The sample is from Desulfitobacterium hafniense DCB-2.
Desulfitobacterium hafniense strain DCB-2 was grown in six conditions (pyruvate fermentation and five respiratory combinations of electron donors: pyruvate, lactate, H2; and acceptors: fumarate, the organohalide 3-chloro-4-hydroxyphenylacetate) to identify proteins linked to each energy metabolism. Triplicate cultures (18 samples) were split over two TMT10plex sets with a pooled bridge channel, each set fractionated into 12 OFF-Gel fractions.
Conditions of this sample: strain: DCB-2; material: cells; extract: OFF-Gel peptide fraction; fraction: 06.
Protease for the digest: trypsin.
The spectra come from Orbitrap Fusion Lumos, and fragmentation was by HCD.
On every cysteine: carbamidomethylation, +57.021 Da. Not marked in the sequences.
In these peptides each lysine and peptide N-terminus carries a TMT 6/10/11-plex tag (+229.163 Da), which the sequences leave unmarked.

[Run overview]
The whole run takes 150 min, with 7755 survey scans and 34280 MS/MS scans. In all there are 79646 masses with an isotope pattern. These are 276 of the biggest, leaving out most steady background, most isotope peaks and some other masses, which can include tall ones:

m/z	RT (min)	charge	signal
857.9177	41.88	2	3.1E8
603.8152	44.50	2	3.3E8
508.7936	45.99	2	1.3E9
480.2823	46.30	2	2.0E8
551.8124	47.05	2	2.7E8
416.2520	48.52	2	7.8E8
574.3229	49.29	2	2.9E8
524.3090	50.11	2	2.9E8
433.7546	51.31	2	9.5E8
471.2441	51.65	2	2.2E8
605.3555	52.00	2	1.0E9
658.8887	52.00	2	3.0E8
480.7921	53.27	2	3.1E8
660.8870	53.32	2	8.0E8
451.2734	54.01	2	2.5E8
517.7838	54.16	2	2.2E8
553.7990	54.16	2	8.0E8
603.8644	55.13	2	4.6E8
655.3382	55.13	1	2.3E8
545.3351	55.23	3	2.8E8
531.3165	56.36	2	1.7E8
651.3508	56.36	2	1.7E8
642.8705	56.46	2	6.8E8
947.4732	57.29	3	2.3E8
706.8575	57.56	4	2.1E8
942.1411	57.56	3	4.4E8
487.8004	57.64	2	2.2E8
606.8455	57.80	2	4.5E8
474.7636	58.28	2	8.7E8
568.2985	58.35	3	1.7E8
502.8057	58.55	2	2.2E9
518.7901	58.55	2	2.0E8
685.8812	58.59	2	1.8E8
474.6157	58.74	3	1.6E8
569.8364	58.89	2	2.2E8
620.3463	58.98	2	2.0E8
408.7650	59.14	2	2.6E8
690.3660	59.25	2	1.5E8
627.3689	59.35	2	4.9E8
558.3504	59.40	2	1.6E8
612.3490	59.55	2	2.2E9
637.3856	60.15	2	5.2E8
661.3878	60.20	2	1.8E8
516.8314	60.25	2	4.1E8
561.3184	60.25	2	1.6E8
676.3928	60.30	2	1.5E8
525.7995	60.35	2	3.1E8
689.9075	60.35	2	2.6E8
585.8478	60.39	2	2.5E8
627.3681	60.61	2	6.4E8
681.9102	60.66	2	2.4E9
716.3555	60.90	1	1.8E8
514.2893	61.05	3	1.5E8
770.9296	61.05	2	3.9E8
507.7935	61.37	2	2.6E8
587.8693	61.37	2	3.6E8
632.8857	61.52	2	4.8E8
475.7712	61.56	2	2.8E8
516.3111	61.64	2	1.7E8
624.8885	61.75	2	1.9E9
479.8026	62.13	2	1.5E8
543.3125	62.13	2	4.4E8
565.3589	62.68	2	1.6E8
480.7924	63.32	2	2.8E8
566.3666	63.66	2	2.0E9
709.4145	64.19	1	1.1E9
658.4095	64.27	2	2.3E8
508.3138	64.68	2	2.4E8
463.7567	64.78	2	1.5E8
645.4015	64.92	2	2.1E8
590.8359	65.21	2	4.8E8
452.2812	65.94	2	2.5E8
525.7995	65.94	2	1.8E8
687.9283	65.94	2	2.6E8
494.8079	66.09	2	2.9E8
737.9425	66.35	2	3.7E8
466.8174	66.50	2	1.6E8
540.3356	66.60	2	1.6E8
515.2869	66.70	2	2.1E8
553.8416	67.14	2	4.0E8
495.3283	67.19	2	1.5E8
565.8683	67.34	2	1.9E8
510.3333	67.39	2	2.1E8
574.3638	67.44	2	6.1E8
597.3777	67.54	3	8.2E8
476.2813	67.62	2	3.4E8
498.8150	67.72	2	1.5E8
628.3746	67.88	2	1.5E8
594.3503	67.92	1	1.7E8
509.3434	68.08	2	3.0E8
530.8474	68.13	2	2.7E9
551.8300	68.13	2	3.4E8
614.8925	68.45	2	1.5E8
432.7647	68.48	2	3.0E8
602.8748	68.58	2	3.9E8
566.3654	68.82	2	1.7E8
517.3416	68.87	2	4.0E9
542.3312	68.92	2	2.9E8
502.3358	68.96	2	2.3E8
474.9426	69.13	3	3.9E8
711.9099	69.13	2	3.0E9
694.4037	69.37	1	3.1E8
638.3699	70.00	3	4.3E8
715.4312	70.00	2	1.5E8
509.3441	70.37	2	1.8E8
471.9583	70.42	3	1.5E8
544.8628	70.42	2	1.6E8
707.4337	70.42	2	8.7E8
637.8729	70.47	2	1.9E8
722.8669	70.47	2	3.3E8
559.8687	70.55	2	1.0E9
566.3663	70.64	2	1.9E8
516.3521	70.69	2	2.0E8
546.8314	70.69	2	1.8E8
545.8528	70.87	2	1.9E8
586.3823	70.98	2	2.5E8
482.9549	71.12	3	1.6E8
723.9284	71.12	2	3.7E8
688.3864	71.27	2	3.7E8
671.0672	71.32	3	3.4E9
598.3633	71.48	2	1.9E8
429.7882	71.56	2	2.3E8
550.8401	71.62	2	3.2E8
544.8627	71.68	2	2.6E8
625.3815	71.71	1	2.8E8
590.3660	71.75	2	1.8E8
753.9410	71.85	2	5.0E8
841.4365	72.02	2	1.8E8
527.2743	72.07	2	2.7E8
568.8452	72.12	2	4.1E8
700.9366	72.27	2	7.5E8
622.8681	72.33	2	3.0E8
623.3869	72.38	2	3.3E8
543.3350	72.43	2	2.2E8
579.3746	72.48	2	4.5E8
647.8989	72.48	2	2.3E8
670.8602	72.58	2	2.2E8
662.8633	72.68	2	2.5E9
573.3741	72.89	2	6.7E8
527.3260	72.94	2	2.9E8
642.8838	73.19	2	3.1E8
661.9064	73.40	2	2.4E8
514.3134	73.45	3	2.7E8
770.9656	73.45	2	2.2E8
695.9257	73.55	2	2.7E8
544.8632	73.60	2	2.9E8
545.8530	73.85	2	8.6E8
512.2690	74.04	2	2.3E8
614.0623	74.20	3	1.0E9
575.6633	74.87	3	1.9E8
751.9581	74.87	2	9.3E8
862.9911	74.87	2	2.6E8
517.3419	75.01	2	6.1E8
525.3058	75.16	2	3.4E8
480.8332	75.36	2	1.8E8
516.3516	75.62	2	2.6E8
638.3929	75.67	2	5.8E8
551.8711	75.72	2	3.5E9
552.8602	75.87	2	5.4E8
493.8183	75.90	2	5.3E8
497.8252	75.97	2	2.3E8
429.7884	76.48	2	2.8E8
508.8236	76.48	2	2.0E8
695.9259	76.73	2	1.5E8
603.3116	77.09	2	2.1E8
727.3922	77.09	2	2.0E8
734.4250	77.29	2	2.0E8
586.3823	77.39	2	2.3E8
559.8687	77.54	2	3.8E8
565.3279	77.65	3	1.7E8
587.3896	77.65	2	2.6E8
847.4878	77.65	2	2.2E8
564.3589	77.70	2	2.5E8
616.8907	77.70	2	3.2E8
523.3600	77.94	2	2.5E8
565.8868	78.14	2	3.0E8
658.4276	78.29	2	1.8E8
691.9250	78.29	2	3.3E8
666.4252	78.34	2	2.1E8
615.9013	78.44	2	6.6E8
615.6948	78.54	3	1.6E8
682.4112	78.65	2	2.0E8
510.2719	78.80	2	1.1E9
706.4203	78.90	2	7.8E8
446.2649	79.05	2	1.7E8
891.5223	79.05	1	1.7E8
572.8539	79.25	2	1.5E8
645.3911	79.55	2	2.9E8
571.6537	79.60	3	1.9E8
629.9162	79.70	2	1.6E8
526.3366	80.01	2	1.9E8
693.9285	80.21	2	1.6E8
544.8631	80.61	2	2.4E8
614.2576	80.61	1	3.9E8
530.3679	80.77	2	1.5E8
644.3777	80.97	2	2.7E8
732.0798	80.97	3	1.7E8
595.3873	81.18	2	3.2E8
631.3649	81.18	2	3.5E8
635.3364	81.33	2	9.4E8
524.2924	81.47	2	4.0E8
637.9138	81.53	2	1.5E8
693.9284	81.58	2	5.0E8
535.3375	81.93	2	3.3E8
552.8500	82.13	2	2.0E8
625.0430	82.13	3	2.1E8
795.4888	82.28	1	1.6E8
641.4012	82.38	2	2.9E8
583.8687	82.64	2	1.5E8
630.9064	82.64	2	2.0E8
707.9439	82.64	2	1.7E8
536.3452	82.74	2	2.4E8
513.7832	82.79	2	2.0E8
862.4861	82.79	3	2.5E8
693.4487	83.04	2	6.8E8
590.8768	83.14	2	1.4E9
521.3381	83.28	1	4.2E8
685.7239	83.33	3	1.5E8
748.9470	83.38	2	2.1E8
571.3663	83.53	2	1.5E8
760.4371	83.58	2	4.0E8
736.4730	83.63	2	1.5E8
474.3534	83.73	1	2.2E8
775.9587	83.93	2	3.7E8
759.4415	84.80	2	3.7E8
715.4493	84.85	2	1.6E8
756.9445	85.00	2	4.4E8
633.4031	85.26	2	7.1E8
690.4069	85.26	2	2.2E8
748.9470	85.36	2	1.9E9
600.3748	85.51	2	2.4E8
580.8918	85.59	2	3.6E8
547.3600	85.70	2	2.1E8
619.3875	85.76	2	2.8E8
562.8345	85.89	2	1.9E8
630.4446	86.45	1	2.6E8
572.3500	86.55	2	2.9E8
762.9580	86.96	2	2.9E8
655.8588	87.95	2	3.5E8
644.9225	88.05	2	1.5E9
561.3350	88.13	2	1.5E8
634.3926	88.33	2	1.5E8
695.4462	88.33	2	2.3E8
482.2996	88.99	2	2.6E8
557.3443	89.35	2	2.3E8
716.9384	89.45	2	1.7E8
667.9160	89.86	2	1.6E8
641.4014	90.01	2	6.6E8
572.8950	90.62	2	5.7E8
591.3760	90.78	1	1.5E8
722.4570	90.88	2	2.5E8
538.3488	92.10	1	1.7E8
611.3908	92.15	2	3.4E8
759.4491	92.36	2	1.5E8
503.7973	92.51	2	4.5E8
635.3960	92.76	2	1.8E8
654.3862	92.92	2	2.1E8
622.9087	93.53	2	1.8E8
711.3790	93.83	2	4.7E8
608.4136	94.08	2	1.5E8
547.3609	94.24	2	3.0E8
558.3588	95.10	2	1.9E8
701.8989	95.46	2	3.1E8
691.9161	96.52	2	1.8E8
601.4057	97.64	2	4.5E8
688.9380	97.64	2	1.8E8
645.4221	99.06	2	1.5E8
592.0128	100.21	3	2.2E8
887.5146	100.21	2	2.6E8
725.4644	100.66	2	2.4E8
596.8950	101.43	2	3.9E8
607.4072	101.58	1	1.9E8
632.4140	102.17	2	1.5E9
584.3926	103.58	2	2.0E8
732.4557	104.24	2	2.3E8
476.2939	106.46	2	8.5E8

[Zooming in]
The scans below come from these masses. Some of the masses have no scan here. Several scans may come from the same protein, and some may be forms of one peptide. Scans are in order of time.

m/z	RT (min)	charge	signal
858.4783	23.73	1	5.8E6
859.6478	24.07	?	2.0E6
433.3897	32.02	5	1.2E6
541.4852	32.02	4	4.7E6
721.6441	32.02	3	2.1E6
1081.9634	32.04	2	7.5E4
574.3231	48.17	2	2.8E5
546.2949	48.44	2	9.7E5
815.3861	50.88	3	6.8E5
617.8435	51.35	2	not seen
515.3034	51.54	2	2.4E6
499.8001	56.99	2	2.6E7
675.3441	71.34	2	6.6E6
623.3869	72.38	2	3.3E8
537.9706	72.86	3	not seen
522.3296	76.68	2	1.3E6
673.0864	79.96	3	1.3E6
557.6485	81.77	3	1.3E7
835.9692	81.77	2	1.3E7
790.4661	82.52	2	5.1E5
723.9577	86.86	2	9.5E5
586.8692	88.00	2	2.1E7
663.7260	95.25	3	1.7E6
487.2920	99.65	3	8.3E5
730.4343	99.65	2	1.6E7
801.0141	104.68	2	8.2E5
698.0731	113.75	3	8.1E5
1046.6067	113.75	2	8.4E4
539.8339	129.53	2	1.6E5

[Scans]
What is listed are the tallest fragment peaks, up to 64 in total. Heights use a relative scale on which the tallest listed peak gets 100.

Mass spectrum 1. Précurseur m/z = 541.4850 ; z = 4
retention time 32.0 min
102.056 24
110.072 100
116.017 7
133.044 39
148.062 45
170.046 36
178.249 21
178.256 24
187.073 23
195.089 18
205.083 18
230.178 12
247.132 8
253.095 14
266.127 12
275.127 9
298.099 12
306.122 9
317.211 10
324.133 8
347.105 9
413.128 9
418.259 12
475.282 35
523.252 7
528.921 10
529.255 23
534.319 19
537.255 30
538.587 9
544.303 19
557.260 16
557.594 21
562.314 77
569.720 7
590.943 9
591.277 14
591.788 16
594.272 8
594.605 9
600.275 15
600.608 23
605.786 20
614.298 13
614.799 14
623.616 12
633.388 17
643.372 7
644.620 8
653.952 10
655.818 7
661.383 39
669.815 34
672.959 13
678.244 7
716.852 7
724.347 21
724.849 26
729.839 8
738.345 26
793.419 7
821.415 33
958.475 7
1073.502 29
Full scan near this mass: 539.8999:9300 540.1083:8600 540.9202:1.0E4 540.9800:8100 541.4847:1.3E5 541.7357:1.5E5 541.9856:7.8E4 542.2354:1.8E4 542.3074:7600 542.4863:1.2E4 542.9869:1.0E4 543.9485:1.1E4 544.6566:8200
Leading candidate: STGSVCHDHQHHGECGE [almost certain]
From: Dinitrogenase iron-molybdenum cofactor biosynthesis protein (Dhaf_1986, B8FRB1)
Annotated peaks:
ion	m/z
imm. E	102.056
imm. H	110.072
imm. C(cam)	133.044
y1+	148.062
y2-H2O+	187.073
int HG	195.089
y2+	205.083
int HH-CO	247.132
int HD	253.095
int HQ	266.127
int HH	275.127
int CH	298.099
int HGE-H2O	306.122
int HGE	324.133
y3-H2O+	347.105
int CHD	413.128
b2+	418.259
b3+	475.282
a4+	534.319
b8++	537.255
b4-H2O+	544.303
b13+++	557.260
b13+++ iso1	557.594
b4+	562.314
b14+++	600.275
b14+++ iso1	600.608
b9++	605.786
a5+	633.388
b5-H2O+	643.372
b5+	661.383
b10++	669.815
b11-NH3++	729.839
b11++	738.345
a6+	793.419
b6+	821.415
b7+	958.475
b8+	1073.502

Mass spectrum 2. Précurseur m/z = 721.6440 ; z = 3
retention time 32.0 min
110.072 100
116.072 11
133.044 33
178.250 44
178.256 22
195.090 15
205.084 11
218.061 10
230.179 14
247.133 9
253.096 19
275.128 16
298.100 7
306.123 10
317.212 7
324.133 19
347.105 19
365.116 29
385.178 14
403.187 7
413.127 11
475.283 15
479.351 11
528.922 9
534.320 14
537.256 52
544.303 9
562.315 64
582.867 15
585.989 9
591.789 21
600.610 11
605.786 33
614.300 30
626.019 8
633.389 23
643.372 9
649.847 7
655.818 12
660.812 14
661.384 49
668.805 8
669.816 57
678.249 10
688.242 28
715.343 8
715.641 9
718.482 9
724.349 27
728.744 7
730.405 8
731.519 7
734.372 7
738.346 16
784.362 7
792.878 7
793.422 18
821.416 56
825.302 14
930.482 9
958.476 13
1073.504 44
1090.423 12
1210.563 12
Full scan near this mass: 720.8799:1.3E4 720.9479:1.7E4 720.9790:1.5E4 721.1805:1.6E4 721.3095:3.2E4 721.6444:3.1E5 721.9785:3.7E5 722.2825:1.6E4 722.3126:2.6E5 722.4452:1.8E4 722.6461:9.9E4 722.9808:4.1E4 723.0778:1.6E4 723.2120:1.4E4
The same neutral mass as scan 1, at another charge and at about the same time. The peaks in common include that scan's b6+, b7+, b8+, b8++, b9++, b10++, b11++ and y2+.
Leading candidate: STGSVCHDHQHHGECGE [almost certain]
From: Dinitrogenase iron-molybdenum cofactor biosynthesis protein (Dhaf_1986, B8FRB1)
Annotated peaks:
ion	m/z
imm. H	110.072
imm. C(cam)	133.044
int HG	195.090
y2+	205.084
int CG	218.061
int HH-CO	247.133
int HD	253.096
int HH	275.128
int CH	298.100
int HGE-H2O	306.123
b1+	317.212
int HGE	324.133
y3-H2O+	347.105
y3+	365.116
int HQH	403.187
int CHD	413.127
b3+	475.283
b8++	537.256
b4-H2O+	544.303
b4+	562.315
b9++	605.786
a5+	633.389
b5-H2O+	643.372
b10-H2O++	660.812
b5+	661.384
b10++	669.816
y6+	688.242
precursor-H2O+++	715.641
b11++	738.346
a6+	793.422
b6+	821.416
y7+	825.302
a7+	930.482
b7+	958.476
b8+	1073.504
y9+	1090.423
b9+	1210.563

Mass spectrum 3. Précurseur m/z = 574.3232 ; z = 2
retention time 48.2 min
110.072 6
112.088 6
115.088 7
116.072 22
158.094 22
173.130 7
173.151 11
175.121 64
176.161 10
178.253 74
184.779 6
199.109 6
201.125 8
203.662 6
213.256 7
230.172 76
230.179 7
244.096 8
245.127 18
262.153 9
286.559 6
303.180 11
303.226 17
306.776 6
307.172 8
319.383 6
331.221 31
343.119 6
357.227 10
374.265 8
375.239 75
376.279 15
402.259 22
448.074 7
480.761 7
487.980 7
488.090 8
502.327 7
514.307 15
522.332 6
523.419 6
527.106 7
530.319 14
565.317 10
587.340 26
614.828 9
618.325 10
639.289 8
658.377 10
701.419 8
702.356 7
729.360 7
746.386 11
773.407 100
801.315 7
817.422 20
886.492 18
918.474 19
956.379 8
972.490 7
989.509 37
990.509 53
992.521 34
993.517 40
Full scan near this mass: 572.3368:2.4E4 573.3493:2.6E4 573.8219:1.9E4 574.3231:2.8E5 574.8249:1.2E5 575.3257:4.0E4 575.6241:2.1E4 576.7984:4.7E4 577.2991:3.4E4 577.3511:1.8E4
Leading candidate: TAQGADLSR [almost certain]
From: Vitamin B12 dependent methionine synthase activation region (Dhaf_3878, B8FSA6)
Annotated peaks:
ion	m/z
imm. R-NH3	112.088
y1-NH3+	158.094
int LS-CO	173.130
y1+	175.121
int LS	201.125
whole tag	230.172
int GAD	244.096
y2-NH3+	245.127
y2+	262.153
a1+	303.226
b1+	331.221
y3-H2O+	357.227
a2+	374.265
y3+	375.239
b2+	402.259
a3+	502.327
b3+	530.319
precursor-H2O++	565.317
b4+	587.340
y6+	618.325
b5+	658.377
y7-NH3+	729.360
y7+	746.386
b6+	773.407
y8+	817.422
b7+	886.492

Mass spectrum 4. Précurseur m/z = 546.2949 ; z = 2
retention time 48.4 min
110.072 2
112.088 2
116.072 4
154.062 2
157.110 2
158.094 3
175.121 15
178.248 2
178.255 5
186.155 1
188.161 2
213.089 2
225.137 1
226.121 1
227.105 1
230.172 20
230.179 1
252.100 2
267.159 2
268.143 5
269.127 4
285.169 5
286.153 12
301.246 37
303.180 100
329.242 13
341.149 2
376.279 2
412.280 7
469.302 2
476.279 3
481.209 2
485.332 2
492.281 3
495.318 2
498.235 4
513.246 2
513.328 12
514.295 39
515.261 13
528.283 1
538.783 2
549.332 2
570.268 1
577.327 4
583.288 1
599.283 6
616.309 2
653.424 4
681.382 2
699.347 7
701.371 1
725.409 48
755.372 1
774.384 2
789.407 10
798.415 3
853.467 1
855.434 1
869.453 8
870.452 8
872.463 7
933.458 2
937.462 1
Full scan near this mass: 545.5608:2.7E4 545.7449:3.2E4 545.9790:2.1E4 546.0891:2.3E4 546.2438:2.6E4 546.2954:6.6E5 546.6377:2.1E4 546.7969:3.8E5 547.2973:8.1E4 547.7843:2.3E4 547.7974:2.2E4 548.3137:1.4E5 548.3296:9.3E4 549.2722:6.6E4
Leading candidate: VM[Oxidation]TPDQR [almost certain]
From: Ribosomal silencing factor RsfS (rsfS, B8FUR4)
Annotated peaks:
ion	m/z
imm. R-NH3	112.088
y1-H2O+	157.110
y1-NH3+	158.094
y1+	175.121
int PD	213.089
whole tag	230.172
y2-H2O+	285.169
y2-NH3+	286.153
a1+	301.246
y2+	303.180
b1+	329.242
int PDQ	341.149
b2-CH4SO+	412.280
b2+	476.279
y4-NH3+	498.235
b3-CH4SO+	513.328
precursor-CH4SO++	514.295
y4+	515.261
a3+	549.332
b3+	577.327
y5-NH3+	599.283
y5+	616.309
y6-CH4SO+	699.347
b5-CH4SO+	725.409
b5+	789.407
b6-CH4SO+	853.467

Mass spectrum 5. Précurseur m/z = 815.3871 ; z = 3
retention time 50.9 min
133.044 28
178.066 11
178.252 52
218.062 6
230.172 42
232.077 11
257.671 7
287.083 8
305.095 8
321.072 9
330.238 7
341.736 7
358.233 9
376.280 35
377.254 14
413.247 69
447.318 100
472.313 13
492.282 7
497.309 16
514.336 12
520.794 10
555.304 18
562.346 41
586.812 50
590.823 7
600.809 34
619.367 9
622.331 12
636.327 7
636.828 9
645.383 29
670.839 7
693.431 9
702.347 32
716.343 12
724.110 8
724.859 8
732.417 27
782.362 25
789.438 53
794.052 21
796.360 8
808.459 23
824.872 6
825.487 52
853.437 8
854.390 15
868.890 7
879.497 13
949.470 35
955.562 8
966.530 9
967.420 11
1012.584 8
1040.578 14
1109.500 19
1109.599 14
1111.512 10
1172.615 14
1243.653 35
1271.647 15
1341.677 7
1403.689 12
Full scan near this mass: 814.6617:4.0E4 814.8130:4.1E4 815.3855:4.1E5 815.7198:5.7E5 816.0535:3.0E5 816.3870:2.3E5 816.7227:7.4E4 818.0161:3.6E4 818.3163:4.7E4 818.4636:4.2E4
Leading candidate: QRPVDASGCACCGSM[Oxidation]DAK [almost certain]
From: Putative formate dehydrogenase formation protein FdhE (Dhaf_4268, B8FUK3)
Annotated peaks:
ion	m/z
imm. C(cam)	133.044
int GC	218.062
whole tag	230.172
int CA	232.077
b2++	257.671
int SGC-H2O	287.083
int SGC	305.095
int CC	321.072
a1+	330.238
b1+	358.233
y1+	376.280
b5++	413.247
y2+	447.318
b7++	492.282
b2-NH3+	497.309
b2+	514.336
b8++	520.794
y3+	562.346
b9++	600.809
b10++	636.327
b10++ iso1	636.828
y4-CH4SO+	645.383
b4-NH3+	693.431
b11++	716.343
y5-CH4SO+	732.417
y6-CH4SO+	789.438
precursor-CH4SO+++	794.052
b12++	796.360
b5-NH3+	808.459
b13++	824.872
b5+	825.487
y6+	853.437
b6-NH3+	879.497
y7-CH4SO+	949.470
b7-NH3+	966.530
a8+	1012.584
b8+	1040.578
y8-CH4SO+	1109.500
a10+	1243.653
b10+	1271.647

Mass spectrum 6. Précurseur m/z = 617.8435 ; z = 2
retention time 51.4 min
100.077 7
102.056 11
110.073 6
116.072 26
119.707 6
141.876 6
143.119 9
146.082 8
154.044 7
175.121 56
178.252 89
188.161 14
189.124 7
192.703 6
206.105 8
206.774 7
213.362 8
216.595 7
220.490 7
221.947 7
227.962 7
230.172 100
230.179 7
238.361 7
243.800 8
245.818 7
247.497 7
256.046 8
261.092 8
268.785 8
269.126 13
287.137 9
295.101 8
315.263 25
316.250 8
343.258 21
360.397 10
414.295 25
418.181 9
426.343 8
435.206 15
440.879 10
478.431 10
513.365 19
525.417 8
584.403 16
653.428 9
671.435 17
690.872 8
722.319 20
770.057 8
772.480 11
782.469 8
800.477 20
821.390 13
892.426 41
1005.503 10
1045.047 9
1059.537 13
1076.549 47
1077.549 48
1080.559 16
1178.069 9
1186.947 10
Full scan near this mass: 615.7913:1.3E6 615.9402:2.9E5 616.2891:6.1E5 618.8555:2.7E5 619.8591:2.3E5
Leading candidate: IAVASEMER [almost certain]
From: Dinitrogenase iron-molybdenum cofactor biosynthesis protein (Dhaf_1986, B8FRB1)
Annotated peaks:
ion	m/z
imm. E	102.056
y1+	175.121
whole tag	230.172
y2-NH3+	287.137
a1+	315.263
b1+	343.258
b2+	414.295
y3-NH3+	418.181
y3+	435.206
b3+	513.365
b4+	584.403
b5-H2O+	653.428
b5+	671.435
y6+	722.319
a6+	772.480
b6-H2O+	782.469
b6+	800.477
y7+	821.390
y8+	892.426

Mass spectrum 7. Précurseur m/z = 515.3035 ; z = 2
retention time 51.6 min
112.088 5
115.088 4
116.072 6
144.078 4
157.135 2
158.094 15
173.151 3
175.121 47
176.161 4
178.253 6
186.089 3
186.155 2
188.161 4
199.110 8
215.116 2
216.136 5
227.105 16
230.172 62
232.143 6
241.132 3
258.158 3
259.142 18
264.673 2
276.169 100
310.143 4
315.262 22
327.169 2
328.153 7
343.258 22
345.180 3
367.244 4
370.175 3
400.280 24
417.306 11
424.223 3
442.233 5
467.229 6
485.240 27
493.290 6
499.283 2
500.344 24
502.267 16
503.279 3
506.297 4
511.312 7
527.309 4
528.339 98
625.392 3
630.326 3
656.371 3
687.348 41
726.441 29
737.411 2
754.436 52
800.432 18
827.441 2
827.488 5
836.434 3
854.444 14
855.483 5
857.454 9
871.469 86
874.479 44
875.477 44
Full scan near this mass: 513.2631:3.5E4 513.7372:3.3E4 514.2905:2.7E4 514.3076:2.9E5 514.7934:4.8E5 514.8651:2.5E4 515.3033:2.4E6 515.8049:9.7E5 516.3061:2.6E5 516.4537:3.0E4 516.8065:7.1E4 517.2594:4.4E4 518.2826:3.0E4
Leading candidate: IGQPETR [almost certain]
From: 4Fe-4S ferredoxin-type domain-containing protein (Dhaf_4528, B8FWN1)
Annotated peaks:
ion	m/z
imm. R-NH3	112.088
y1-NH3+	158.094
y1+	175.121
int GQ	186.089
int PE-CO	199.110
int PE	227.105
whole tag	230.172
y2-H2O+	258.158
y2-NH3+	259.142
y2+	276.169
int PET-H2O	310.143
a1+	315.262
int PET	328.153
b1+	343.258
b2+	400.280
y4-NH3+	485.240
a3+	500.344
y4+	502.267
precursor-H2O++	506.297
b3-NH3+	511.312
b3+	528.339
b4+	625.392
y5+	630.326
y6+	687.348
a5+	726.441
b5-NH3+	737.411
b5+	754.436
a6+	827.488
b6+	855.483

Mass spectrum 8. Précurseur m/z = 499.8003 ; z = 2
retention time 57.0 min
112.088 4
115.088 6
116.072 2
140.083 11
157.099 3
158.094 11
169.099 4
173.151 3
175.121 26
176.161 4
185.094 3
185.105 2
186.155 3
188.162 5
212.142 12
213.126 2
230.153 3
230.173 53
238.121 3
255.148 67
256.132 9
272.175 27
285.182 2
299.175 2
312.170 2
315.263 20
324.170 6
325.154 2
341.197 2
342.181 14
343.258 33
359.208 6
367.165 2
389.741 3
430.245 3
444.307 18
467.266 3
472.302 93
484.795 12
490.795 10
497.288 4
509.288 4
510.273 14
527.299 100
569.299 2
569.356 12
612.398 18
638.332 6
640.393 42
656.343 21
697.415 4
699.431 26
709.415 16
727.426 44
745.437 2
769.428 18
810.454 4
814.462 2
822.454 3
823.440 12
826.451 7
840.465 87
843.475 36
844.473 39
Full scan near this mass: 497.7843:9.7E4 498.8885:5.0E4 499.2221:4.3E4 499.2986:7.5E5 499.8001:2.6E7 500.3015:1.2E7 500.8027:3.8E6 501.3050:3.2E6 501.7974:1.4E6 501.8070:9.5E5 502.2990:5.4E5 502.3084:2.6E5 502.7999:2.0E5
Leading candidate: LEPASPR [almost certain]
From: Putative formate dehydrogenase formation protein FdhE (Dhaf_4268, B8FUK3)
Annotated peaks:
ion	m/z
imm. R-NH3	112.088
int SP-CO	157.099
y1-NH3+	158.094
int PA	169.099
y1+	175.121
int SP	185.094
whole tag	230.173
int PAS-H2O	238.121
y2-NH3+	255.148
int PAS	256.132
y2+	272.175
a1+	315.263
y3-H2O+	341.197
y3-NH3+	342.181
b1+	343.258
y3+	359.208
y4+	430.245
a2+	444.307
b2+	472.302
precursor-H2O++	490.795
y5-H2O+	509.288
y5-NH3+	510.273
y5+	527.299
b3+	569.356
a4+	612.398
y6-H2O+	638.332
b4+	640.393
y6+	656.343
a5+	699.431
b5-H2O+	709.415
b5+	727.426

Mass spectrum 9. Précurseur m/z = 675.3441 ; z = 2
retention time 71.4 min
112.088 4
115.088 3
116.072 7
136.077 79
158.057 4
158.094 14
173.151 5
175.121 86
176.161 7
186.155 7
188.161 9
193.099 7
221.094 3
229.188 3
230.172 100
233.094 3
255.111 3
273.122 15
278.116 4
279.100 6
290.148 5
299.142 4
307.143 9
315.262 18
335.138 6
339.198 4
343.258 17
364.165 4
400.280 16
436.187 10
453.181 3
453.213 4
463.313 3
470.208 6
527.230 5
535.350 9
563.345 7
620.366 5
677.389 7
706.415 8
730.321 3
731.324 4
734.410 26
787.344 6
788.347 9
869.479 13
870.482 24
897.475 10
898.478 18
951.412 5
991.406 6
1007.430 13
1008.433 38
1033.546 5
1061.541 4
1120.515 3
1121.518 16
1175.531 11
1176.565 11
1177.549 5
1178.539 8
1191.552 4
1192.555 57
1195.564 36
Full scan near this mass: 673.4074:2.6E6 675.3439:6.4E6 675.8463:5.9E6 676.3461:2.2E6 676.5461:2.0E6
Leading candidate: LGYGGGYYDR [almost certain]
From: 5-formyltetrahydrofolate cyclo-ligase (Dhaf_1395, B8G2D3)
Annotated peaks:
ion	m/z
imm. R-NH3	112.088
imm. Y	136.077
y1-NH3+	158.094
y1+	175.121
int GY-CO	193.099
int GY	221.094
whole tag	230.172
y2-NH3+	273.122
int GYG	278.116
int YD	279.100
y2+	290.148
a1+	315.262
int GYGG	335.138
b1+	343.258
b2+	400.280
y3-NH3+	436.187
y3+	453.213
a3+	535.350
b3+	563.345
b4+	620.366
b5+	677.389
a6+	706.415
y6+	730.321
b6+	734.410
y7+	787.344
a7+	869.479
b7+	897.475
y9+	1007.430

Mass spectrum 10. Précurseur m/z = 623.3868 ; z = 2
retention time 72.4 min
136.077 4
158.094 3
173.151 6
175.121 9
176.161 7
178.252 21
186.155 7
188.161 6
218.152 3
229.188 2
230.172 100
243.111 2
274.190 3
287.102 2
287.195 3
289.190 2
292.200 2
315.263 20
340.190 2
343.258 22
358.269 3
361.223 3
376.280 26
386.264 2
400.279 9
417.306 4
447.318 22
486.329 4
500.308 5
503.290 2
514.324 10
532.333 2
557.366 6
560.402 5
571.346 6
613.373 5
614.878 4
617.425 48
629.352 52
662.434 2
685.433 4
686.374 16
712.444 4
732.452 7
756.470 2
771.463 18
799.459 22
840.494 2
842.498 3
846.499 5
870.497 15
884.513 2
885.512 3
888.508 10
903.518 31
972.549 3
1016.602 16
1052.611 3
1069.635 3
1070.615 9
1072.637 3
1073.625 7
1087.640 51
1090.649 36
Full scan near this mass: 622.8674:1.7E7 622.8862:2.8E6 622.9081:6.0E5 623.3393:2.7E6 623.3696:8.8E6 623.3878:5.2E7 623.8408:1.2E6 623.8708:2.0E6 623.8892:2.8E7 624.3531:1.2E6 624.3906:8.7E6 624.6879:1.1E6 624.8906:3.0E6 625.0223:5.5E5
Leading candidate: LGNDGLAK [almost certain]
From: Extracellular solute-binding protein family 3 (Dhaf_1043, B8FZM9)
Annotated peaks:
ion	m/z
whole tag	230.172
int GND	287.102
a1+	315.263
b1+	343.258
y1-H2O+	358.269
y1+	376.280
b2+	400.279
y2+	447.318
a3+	486.329
b3+	514.324
y3+	560.402
precursor-NH3++	614.878
y4+	617.425
b4+	629.352
b5+	686.374
y5+	732.452
a6+	771.463
b6+	799.459
a7+	842.498
y6+	846.499
b7+	870.497
y7-H2O+	885.512
y7+	903.518
Another precursor seems to contribute: GVNALAESVR, charge 2, m/z 622.87; its peaks: y1+ 175.121, y2+ 274.190, y3+ 361.223, b2+ 386.264, b3+ 500.308, b4+ 571.346, b7+ 884.513, b9+ 1070.615

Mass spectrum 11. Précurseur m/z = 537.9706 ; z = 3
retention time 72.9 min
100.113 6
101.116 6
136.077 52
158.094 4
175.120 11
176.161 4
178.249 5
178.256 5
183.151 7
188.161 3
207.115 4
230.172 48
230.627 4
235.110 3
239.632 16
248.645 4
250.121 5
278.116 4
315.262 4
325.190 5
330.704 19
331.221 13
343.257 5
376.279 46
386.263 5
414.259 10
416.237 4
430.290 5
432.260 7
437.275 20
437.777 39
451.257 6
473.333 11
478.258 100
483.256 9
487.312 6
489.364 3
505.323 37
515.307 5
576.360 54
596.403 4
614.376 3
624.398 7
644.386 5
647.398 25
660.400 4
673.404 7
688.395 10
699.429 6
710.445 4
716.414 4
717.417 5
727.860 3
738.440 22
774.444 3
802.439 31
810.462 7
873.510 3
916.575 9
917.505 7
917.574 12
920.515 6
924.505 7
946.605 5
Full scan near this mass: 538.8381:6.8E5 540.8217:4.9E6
Leading candidate: TM[Oxidation]PLNYAAEK [almost certain]
From: Putative formate dehydrogenase formation protein FdhE (Dhaf_4268, B8FUK3)
Annotated peaks:
ion	m/z
imm. Y	136.077
int YA-CO	207.115
whole tag	230.172
int YA	235.110
int NY-CO	250.121
int NY	278.116
int PLN	325.190
b1+	331.221
y1+	376.279
b2-CH4SO+	414.259
b2+	478.258
y2-H2O+	487.312
y2+	505.323
y3+	576.360
b4-CH4SO+	624.398
y4+	647.398
a4+	660.400
b4+	688.395
b5-CH4SO+	738.440
a5+	774.444
b5+	802.439
y5+	810.462
y6+	924.505

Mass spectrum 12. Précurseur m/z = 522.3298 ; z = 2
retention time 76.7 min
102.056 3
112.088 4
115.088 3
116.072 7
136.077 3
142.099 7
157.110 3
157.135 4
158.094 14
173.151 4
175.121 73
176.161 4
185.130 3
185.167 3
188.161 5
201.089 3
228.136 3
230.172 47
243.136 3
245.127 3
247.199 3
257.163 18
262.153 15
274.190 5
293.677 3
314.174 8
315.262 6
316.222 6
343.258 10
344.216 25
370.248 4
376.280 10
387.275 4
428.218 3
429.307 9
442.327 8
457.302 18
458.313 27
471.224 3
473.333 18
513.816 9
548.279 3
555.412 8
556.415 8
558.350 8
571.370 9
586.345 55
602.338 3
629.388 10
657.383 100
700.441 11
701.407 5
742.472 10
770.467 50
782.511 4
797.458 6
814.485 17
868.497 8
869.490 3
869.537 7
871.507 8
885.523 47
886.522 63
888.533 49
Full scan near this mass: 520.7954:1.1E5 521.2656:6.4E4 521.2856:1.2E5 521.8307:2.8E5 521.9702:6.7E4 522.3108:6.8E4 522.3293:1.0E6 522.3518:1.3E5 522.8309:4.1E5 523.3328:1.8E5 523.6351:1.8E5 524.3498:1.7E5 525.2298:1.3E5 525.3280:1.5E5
Leading candidate: NLEAIVR [about even]; NIEAIVR [about even]
The I/L forms fit the peaks equally well.
From: Adenine deaminase (ade, B8FPU4)
Annotated peaks (first sequence):
ion	m/z
imm. E	102.056
imm. R-NH3	112.088
y1-H2O+	157.110
int AI-CO	157.135
y1-NH3+	158.094
y1+	175.121
int AI	185.130
int EA	201.089
whole tag	230.172
int LE	243.136
y2-NH3+	257.163
y2+	274.190
int LEA	314.174
a1+	316.222
b1+	344.216
y3-NH3+	370.248
y3+	387.275
a2+	429.307
b2+	457.302
y4+	458.313
precursor-NH3++	513.816
a3+	558.350
b3+	586.345
a4+	629.388
b4+	657.383
y6+	700.441
a5+	742.472
b5+	770.467
b6+	869.537

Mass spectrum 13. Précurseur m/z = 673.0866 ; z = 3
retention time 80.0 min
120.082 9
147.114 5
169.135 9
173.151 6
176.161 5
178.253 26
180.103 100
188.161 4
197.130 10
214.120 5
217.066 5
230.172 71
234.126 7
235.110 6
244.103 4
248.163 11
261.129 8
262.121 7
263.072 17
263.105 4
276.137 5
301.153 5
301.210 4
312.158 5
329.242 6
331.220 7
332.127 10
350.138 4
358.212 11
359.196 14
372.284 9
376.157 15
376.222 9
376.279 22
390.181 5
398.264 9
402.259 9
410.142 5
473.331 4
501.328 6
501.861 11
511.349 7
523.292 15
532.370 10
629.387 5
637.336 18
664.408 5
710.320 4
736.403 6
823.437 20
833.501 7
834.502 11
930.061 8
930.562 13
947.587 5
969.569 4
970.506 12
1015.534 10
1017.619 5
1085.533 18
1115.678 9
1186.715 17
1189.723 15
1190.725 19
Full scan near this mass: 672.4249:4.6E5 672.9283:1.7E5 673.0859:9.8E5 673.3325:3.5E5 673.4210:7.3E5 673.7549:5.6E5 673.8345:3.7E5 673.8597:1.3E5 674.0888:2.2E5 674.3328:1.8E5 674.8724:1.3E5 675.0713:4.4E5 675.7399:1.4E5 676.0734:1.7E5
Leading candidate: TAVQAEADKLGVK [highly likely]
From: Extracellular solute-binding protein family 3 (Dhaf_1043, B8FZM9)
Annotated peaks:
ion	m/z
whole tag	230.172
b1+	331.220
y1+	376.279
b2+	402.259
a3+	473.331
b3+	501.328
y5++	501.861
y3+	532.370
b4+	629.387
b8+	1015.534

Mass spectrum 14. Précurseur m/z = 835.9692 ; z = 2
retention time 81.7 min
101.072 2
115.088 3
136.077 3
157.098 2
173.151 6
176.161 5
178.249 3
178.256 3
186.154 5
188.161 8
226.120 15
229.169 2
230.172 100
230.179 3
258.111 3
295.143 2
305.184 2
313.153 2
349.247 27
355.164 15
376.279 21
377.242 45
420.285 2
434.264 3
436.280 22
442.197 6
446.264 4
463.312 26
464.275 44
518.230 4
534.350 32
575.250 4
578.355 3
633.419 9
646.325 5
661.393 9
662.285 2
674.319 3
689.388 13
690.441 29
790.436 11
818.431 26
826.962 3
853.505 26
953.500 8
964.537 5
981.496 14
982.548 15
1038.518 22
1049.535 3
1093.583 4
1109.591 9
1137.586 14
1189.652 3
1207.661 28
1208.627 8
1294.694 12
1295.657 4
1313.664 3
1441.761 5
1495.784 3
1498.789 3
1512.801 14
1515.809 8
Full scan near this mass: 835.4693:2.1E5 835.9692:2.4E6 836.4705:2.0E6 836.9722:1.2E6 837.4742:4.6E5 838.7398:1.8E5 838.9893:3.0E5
Leading candidate: FSPQEYGVASK [almost certain]
From: Extracellular solute-binding protein family 3 (Dhaf_1043, B8FZM9)
Annotated peaks:
ion	m/z
imm. Q	101.072
imm. Y	136.077
int GV	157.098
int PQ	226.120
whole tag	230.172
int QE	258.111
int SPQ-H2O	295.143
int SPQ	313.153
a1+	349.247
int PQE	355.164
y1+	376.279
b1+	377.242
a2+	436.280
int SPQE	442.197
b2-H2O+	446.264
y2+	463.312
b2+	464.275
int PQEY	518.230
y3+	534.350
int PQEYG	575.250
y4+	633.419
a4+	661.393
int PQEYGV	674.319
b4+	689.388
y5+	690.441
a5+	790.436
b5+	818.431
precursor-H2O++	826.962
y6+	853.505
a6+	953.500
y7-H2O+	964.537
b6+	981.496
y7+	982.548
b7+	1038.518
y8-NH3+	1093.583
a8+	1109.591
b8+	1137.586
y9-H2O+	1189.652
y9+	1207.661
b9+	1208.627
y10+	1294.694
b10+	1295.657

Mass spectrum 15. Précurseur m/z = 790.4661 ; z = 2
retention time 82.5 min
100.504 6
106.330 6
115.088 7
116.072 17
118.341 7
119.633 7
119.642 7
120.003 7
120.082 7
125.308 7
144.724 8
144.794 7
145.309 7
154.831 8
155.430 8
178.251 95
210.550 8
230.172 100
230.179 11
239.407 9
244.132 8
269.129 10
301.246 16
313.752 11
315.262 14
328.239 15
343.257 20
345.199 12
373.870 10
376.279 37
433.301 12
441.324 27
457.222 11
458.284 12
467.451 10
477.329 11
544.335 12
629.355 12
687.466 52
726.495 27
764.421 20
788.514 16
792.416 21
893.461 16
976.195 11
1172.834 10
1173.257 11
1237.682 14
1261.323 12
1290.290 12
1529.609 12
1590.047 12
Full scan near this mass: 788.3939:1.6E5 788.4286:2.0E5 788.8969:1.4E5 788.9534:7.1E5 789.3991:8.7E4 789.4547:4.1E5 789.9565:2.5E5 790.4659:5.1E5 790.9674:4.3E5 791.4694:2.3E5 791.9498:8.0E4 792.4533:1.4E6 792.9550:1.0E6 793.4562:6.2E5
Leading candidate: IDNGYTPLTK [highly likely]
From: Peptidase M23 (Dhaf_1137, B8FZX3)
Annotated peaks:
ion	m/z
whole tag	230.172
a1+	315.262
b1+	343.257
y1+	376.279
b2+	458.284
y2+	477.329
a3+	544.335
b4+	629.355
y4+	687.466
a5+	764.421
y5+	788.514
b5+	792.416
b6+	893.461
y9+	1237.682

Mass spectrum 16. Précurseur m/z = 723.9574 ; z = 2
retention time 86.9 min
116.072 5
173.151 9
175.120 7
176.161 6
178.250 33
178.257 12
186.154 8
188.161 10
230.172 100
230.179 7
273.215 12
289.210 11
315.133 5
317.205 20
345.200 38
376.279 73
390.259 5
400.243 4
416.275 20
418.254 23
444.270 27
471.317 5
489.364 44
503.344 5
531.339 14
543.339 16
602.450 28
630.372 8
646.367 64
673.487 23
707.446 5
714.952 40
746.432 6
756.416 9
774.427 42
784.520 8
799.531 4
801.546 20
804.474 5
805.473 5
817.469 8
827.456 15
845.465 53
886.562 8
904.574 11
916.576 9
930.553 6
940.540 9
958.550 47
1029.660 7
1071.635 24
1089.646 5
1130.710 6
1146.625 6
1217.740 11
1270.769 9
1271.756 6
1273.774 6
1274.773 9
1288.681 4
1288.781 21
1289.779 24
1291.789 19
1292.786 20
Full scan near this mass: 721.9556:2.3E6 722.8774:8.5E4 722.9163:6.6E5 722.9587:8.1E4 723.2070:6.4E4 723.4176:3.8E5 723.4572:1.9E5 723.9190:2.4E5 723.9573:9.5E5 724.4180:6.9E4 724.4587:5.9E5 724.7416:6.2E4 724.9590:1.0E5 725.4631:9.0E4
Leading candidate: STIDQALLK [almost certain]
From: Immunoglobulin I-set domain protein (Dhaf_0496, B8FU14)
Annotated peaks:
ion	m/z
whole tag	230.172
a1+	289.210
int DQA	315.133
b1+	317.205
y1+	376.279
a2+	390.259
b2-H2O+	400.243
b2+	418.254
y2+	489.364
a3+	503.344
b3+	531.339
y3+	602.450
b4+	646.367
y4+	673.487
precursor-H2O++	714.952
a5+	746.432
b5-H2O+	756.416
b5+	774.427
y5-NH3+	784.520
y5+	801.546
a6+	817.469
b6-H2O+	827.456
b6+	845.465
y6+	916.576
a7+	930.553
b7-H2O+	940.540
b7+	958.550
y7+	1029.660
b8+	1071.635
y8+	1130.710

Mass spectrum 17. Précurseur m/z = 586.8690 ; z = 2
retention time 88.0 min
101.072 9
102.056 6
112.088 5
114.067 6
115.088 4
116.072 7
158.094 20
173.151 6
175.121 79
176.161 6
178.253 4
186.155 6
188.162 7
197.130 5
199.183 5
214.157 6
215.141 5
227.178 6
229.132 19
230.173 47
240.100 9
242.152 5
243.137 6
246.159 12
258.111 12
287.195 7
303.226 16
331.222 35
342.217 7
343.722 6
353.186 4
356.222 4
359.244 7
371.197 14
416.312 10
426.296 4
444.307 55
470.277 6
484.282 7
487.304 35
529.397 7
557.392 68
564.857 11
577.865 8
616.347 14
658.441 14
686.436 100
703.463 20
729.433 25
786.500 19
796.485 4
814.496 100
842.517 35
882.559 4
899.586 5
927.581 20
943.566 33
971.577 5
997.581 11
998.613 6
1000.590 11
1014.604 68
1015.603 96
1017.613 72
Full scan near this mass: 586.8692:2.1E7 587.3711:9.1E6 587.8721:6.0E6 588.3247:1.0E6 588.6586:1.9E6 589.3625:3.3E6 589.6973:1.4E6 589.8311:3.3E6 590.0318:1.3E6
Leading candidate: TLLEQIAR [almost certain]
From: Radical SAM domain protein (Dhaf_3350, B8G2L8)
Annotated peaks:
ion	m/z
imm. Q	101.072
imm. E	102.056
imm. R-NH3	112.088
y1-NH3+	158.094
y1+	175.121
int LL-CO	199.183
int QI-CO	214.157
int LE-CO	215.141
int LL	227.178
y2-NH3+	229.132
whole tag	230.173
int EQ-H2O	240.100
int QI	242.152
int LE	243.137
y2+	246.159
int EQ	258.111
a1+	303.226
b1+	331.222
y3-NH3+	342.217
int LEQ-H2O	353.186
int LLE	356.222
y3+	359.244
int LEQ	371.197
a2+	416.312
b2-H2O+	426.296
b2+	444.307
y4-NH3+	470.277
int LLEQ	484.282
y4+	487.304
a3+	529.397
b3+	557.392
precursor-H2O++	577.865
y5+	616.347
a4+	658.441
b4+	686.436
y6+	729.433
a5+	786.500
b5-H2O+	796.485
b5+	814.496
y7+	842.517
a6+	899.586
b6+	927.581
b7+	998.613

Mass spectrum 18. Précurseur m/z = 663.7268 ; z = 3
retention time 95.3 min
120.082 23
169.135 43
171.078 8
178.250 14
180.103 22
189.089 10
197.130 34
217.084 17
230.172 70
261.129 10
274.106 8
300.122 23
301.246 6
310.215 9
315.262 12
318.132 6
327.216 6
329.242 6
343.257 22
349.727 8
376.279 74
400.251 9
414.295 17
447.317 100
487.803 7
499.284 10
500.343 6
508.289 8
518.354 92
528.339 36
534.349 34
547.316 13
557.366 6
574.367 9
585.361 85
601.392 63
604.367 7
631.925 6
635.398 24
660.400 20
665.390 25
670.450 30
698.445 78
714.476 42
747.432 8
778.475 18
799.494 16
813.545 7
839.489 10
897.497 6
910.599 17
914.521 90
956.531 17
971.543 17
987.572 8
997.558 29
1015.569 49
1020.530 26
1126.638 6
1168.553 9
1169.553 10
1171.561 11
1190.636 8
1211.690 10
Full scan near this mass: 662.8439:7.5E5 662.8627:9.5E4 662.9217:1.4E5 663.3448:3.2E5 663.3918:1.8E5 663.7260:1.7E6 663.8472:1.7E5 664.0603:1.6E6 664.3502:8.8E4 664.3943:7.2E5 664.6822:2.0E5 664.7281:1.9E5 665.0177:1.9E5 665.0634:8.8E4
Leading candidate: LANGITDTPVLM[Oxidation]AAK [almost certain]
From: Dipicolinic acid synthetase, B subunit (Dhaf_3661, B8FQZ1)
Annotated peaks:
ion	m/z
int PV-CO	169.135
int TD-CO	189.089
int PV	197.130
int TD	217.084
whole tag	230.172
int LM[Oxidation]	261.129
int TDT-H2O	300.122
int PVL	310.215
a1+	315.262
int TDT	318.132
b1+	343.257
y1+	376.279
b2+	414.295
y2+	447.317
y7++	487.803
a3+	500.343
y3+	518.354
b3+	528.339
a4+	557.366
b4+	585.361
y4-CH4SO+	601.392
y4+	665.390
a5+	670.450
b5+	698.445
y5-CH4SO+	714.476
y5+	778.475
b6+	799.494
y6-CH4SO+	813.545
b7-NH3+	897.497
y7-CH4SO+	910.599
b7+	914.521
a8+	987.572
b8-H2O+	997.558
b8+	1015.569
b10+	1211.690

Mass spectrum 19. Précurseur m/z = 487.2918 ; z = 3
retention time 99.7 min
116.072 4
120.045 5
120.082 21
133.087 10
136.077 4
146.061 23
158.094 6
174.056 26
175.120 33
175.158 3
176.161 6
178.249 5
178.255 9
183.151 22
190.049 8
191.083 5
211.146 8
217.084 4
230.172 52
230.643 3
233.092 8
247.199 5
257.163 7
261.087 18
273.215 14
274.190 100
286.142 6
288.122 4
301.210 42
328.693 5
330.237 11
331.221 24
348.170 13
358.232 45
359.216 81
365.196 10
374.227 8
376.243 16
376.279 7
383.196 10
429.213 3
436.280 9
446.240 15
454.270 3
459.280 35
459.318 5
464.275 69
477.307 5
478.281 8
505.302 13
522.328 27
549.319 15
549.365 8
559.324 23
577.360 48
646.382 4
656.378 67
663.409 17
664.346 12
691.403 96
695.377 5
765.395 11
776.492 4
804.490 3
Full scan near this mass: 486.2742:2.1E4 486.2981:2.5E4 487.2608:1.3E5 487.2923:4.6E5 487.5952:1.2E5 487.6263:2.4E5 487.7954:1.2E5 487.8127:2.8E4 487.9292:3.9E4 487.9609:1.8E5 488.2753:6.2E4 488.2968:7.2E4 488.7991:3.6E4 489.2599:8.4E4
Leading candidate: AYLNIPLGDVR [almost certain]
From: Radical SAM domain protein (Dhaf_3350, B8G2L8)
Annotated peaks:
ion	m/z
imm. Y	136.077
y1-NH3+	158.094
y1+	175.120
int IP-CO	183.151
int IP	211.146
whole tag	230.172
y2-NH3+	257.163
a1+	273.215
y2+	274.190
int LGD	286.142
b1+	301.210
y6++	328.693
int PLGD	383.196
y4-NH3+	429.213
a2+	436.280
y4+	446.240
b2+	464.275
a3+	549.365
y5+	559.324
b3+	577.360
y6+	656.378
a4+	663.409
b4+	691.403
a5+	776.492
b5+	804.490

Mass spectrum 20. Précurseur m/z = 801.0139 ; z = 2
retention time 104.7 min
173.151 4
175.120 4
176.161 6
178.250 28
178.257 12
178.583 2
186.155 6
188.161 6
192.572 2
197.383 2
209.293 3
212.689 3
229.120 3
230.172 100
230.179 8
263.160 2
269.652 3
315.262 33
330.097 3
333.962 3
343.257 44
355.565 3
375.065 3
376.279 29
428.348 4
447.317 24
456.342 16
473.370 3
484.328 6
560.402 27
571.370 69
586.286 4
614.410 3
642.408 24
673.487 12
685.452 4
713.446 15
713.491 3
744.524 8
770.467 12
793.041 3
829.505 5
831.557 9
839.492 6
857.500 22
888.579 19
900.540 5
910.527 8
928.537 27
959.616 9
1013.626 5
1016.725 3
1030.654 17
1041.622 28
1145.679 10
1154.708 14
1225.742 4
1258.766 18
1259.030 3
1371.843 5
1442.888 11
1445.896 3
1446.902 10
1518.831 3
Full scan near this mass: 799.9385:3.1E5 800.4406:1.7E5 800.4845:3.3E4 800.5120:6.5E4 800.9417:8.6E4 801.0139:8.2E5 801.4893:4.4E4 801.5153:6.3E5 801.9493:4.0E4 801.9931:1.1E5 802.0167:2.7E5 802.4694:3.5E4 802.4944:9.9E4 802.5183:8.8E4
Leading candidate: ILDAAGSAILAK [almost certain]
From: Vitamin B12 dependent methionine synthase activation region (Dhaf_3878, B8FSA6)
Annotated peaks:
ion	m/z
int LD	229.120
whole tag	230.172
a1+	315.262
b1+	343.257
y1+	376.279
a2+	428.348
y2+	447.317
b2+	456.342
y3+	560.402
b3+	571.370
a4+	614.410
b4+	642.408
y4+	673.487
a5+	685.452
b5+	713.446
y5+	744.524
b6+	770.467
a7+	829.505
y6+	831.557
b7-H2O+	839.492
b7+	857.500
y7+	888.579
a8+	900.540
b8-H2O+	910.527
b8+	928.537
y8+	959.616
y9-NH3+	1013.626
y9+	1030.654
b9+	1041.622
y10+	1145.679
b10+	1154.708
b11+	1225.742
y11+	1258.766

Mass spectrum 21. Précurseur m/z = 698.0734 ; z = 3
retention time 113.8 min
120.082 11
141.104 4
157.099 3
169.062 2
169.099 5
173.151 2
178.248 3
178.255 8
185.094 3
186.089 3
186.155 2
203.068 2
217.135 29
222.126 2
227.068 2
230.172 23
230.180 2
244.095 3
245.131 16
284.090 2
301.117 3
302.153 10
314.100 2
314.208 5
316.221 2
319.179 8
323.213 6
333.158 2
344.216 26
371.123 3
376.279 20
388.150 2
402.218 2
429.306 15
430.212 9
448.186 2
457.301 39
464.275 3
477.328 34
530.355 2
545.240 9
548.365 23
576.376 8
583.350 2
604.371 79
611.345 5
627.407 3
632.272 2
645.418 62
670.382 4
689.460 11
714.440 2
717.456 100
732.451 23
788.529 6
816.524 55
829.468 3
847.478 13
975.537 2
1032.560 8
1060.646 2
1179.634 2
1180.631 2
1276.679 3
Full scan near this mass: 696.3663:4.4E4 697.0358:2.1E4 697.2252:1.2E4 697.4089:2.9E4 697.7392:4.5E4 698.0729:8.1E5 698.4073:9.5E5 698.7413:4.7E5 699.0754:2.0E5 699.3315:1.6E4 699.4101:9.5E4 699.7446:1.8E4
Leading candidate: NIFLVPFGQDSPATK [almost certain]
From: Dipicolinic acid synthetase, B subunit (Dhaf_3661, B8FQZ1)
Annotated peaks:
ion	m/z
imm. F	120.082
int PA-CO	141.104
int SP-CO	157.099
int PA	169.099
int SP	185.094
int GQ	186.089
int DS	203.068
int PF-CO	217.135
whole tag	230.172
int QD	244.095
int PF	245.131
int GQD	301.117
int PFG	302.153
y4-H2O++	314.208
a1+	316.221
y4++	323.213
int FGQ	333.158
b1+	344.216
y1+	376.279
int GQDS	388.150
a2+	429.306
int PFGQ	430.212
int FGQD	448.186
b2+	457.301
y2+	477.328
y3-H2O+	530.355
int PFGQD	545.240
y3+	548.365
a3+	576.376
b3+	604.371
y4-H2O+	627.407
int PFGQDS	632.272
y4+	645.418
a4+	689.460
y5-H2O+	714.440
b4+	717.456
y5+	732.451
a5+	788.529
b5+	816.524
y6-H2O+	829.468
y6+	847.478
y7+	975.537
y8+	1032.560
b7+	1060.646
y9+	1179.634
y9+ iso1	1180.631
y10+	1276.679

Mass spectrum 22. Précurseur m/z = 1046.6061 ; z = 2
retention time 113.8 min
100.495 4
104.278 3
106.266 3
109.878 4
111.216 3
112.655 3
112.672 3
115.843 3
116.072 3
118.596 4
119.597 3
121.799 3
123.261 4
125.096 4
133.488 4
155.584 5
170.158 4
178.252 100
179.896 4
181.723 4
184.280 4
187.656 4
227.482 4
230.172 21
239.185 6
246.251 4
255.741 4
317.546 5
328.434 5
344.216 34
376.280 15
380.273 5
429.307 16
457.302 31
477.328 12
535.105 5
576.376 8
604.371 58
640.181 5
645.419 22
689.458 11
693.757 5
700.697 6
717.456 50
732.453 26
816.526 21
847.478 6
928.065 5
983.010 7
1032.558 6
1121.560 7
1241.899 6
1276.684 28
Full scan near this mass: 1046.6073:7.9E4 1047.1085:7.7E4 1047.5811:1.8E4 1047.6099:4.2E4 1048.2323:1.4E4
Same neutral mass as scan 21, in a different charge state and at about the same time. The peaks in common include that scan's b5+, y1+, y2+, y4+, y5+, y6+, y8+ and y10+.
Leading candidate: NIFLVPFGQDSPATK [almost certain]
From: Dipicolinic acid synthetase, B subunit (Dhaf_3661, B8FQZ1)
Annotated peaks:
ion	m/z
whole tag	230.172
b1+	344.216
y1+	376.280
a2+	429.307
b2+	457.302
y2+	477.328
a3+	576.376
b3+	604.371
y4+	645.419
a4+	689.458
b4+	717.456
y5+	732.453
b5+	816.526
y6+	847.478
y8+	1032.558
y10+	1276.684

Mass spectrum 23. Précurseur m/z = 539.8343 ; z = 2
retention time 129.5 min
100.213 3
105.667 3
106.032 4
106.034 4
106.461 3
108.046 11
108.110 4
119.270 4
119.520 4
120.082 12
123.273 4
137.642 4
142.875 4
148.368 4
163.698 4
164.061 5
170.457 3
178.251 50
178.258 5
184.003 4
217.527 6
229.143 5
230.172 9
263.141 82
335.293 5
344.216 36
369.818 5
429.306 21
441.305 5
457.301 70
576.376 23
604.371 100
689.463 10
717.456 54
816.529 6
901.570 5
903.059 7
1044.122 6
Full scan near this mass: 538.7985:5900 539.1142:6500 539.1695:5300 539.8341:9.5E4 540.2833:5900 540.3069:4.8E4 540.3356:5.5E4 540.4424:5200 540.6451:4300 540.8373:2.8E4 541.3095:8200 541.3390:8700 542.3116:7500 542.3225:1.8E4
Relative to scan 22, this peptide measures about 1013.54 Da lighter. The peaks in common include that scan's b1+, b2+, b3+, b4+ and b5+. Shifted by that mass: that scan's y10+ to 263.141 (y2+ here).
Leading candidate: NIFLVPF [highly likely]
From: Dipicolinic acid synthetase, B subunit (Dhaf_3661, B8FQZ1)
Annotated peaks:
ion	m/z
imm. F	120.082
whole tag	230.172
y2+	263.141
b1+	344.216
a2+	429.306
b2+	457.301
a3+	576.376
b3+	604.371
a4+	689.463
b4+	717.456
b5+	816.529

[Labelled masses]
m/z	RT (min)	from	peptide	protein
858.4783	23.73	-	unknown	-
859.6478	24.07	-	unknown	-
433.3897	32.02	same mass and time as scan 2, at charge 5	STGSVCHDHQHHGECGE	Dinitrogenase iron-molybdenum cofactor biosynthesis protein (B8FRB1)
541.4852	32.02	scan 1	STGSVCHDHQHHGECGE	Dinitrogenase iron-molybdenum cofactor biosynthesis protein (B8FRB1)
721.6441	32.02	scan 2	STGSVCHDHQHHGECGE	Dinitrogenase iron-molybdenum cofactor biosynthesis protein (B8FRB1)
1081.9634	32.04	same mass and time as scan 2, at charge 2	STGSVCHDHQHHGECGE	Dinitrogenase iron-molybdenum cofactor biosynthesis protein (B8FRB1)
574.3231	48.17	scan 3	TAQGADLSR	Vitamin B12 dependent methionine synthase activation region (B8FSA6)
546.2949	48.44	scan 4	VM[Oxidation]TPDQR	rsfS
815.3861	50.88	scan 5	QRPVDASGCACCGSM[Oxidation]DAK	Putative formate dehydrogenase formation protein FdhE (B8FUK3)
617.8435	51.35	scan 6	IAVASEMER	Dinitrogenase iron-molybdenum cofactor biosynthesis protein (B8FRB1)
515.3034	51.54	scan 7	IGQPETR	4Fe-4S ferredoxin-type domain-containing protein (B8FWN1)
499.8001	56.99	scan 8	LEPASPR	Putative formate dehydrogenase formation protein FdhE (B8FUK3)
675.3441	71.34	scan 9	LGYGGGYYDR	5-formyltetrahydrofolate cyclo-ligase (B8G2D3)
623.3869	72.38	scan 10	LGNDGLAK	Extracellular solute-binding protein family 3 (B8FZM9)
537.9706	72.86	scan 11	TM[Oxidation]PLNYAAEK	Putative formate dehydrogenase formation protein FdhE (B8FUK3)
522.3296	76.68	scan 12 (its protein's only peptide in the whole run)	NLEAIVR (I or L uncertain)	ade (rests on one peptide)
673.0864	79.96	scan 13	TAVQAEADKLGVK	Extracellular solute-binding protein family 3 (B8FZM9)
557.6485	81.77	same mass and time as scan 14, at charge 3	FSPQEYGVASK	Extracellular solute-binding protein family 3 (B8FZM9)
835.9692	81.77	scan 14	FSPQEYGVASK	Extracellular solute-binding protein family 3 (B8FZM9)
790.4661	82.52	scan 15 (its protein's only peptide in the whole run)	IDNGYTPLTK	Peptidase M23 (B8FZX3) (rests on one peptide)
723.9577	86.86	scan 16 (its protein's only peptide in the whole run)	STIDQALLK	Immunoglobulin I-set domain protein (B8FU14) (rests on one peptide)
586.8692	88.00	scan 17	TLLEQIAR	Radical SAM domain protein (B8G2L8)
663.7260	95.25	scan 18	LANGITDTPVLM[Oxidation]AAK	Dipicolinic acid synthetase, B subunit (B8FQZ1)
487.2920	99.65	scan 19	AYLNIPLGDVR	Radical SAM domain protein (B8G2L8)
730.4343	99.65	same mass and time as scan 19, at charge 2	AYLNIPLGDVR	Radical SAM domain protein (B8G2L8)
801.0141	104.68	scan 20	ILDAAGSAILAK	Vitamin B12 dependent methionine synthase activation region (B8FSA6)
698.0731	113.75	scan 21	NIFLVPFGQDSPATK	Dipicolinic acid synthetase, B subunit (B8FQZ1)
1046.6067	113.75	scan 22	NIFLVPFGQDSPATK	Dipicolinic acid synthetase, B subunit (B8FQZ1)
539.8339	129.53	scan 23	NIFLVPF	Dipicolinic acid synthetase, B subunit (B8FQZ1)

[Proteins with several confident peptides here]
- Scans 1, 2 and 6: 2 peptides of Dinitrogenase iron-molybdenum cofactor biosynthesis protein (Dhaf_1986, B8FRB1). These scans cover residues 4-12 and 103-119 of its 119 residues.
- Scans 3 and 20: 2 peptides of Vitamin B12 dependent methionine synthase activation region (Dhaf_3878, B8FSA6). These scans cover residues 21-29 and 122-133 of its 236 residues.
- Scans 5, 8 and 11: 3 peptides of Putative formate dehydrogenase formation protein FdhE (Dhaf_4268, B8FUK3). These scans cover residues 46-52, 162-179 and 224-233 of its 242 residues.
- Scans 10, 13 and 14: 3 peptides of Extracellular solute-binding protein family 3 (Dhaf_1043, B8FZM9). These scans cover residues 178-190 and 236-254 of its 278 residues.
- Scans 17 and 19: 2 peptides of Radical SAM domain protein (Dhaf_3350, B8G2L8). These scans cover residues 37-44 and 256-266 of its 332 residues.
- Scans 18, 21, 22 and 23: 3 peptides of Dipicolinic acid synthetase, B subunit (Dhaf_3661, B8FQZ1). These scans cover residues 101-115 and 149-163 of its 195 residues.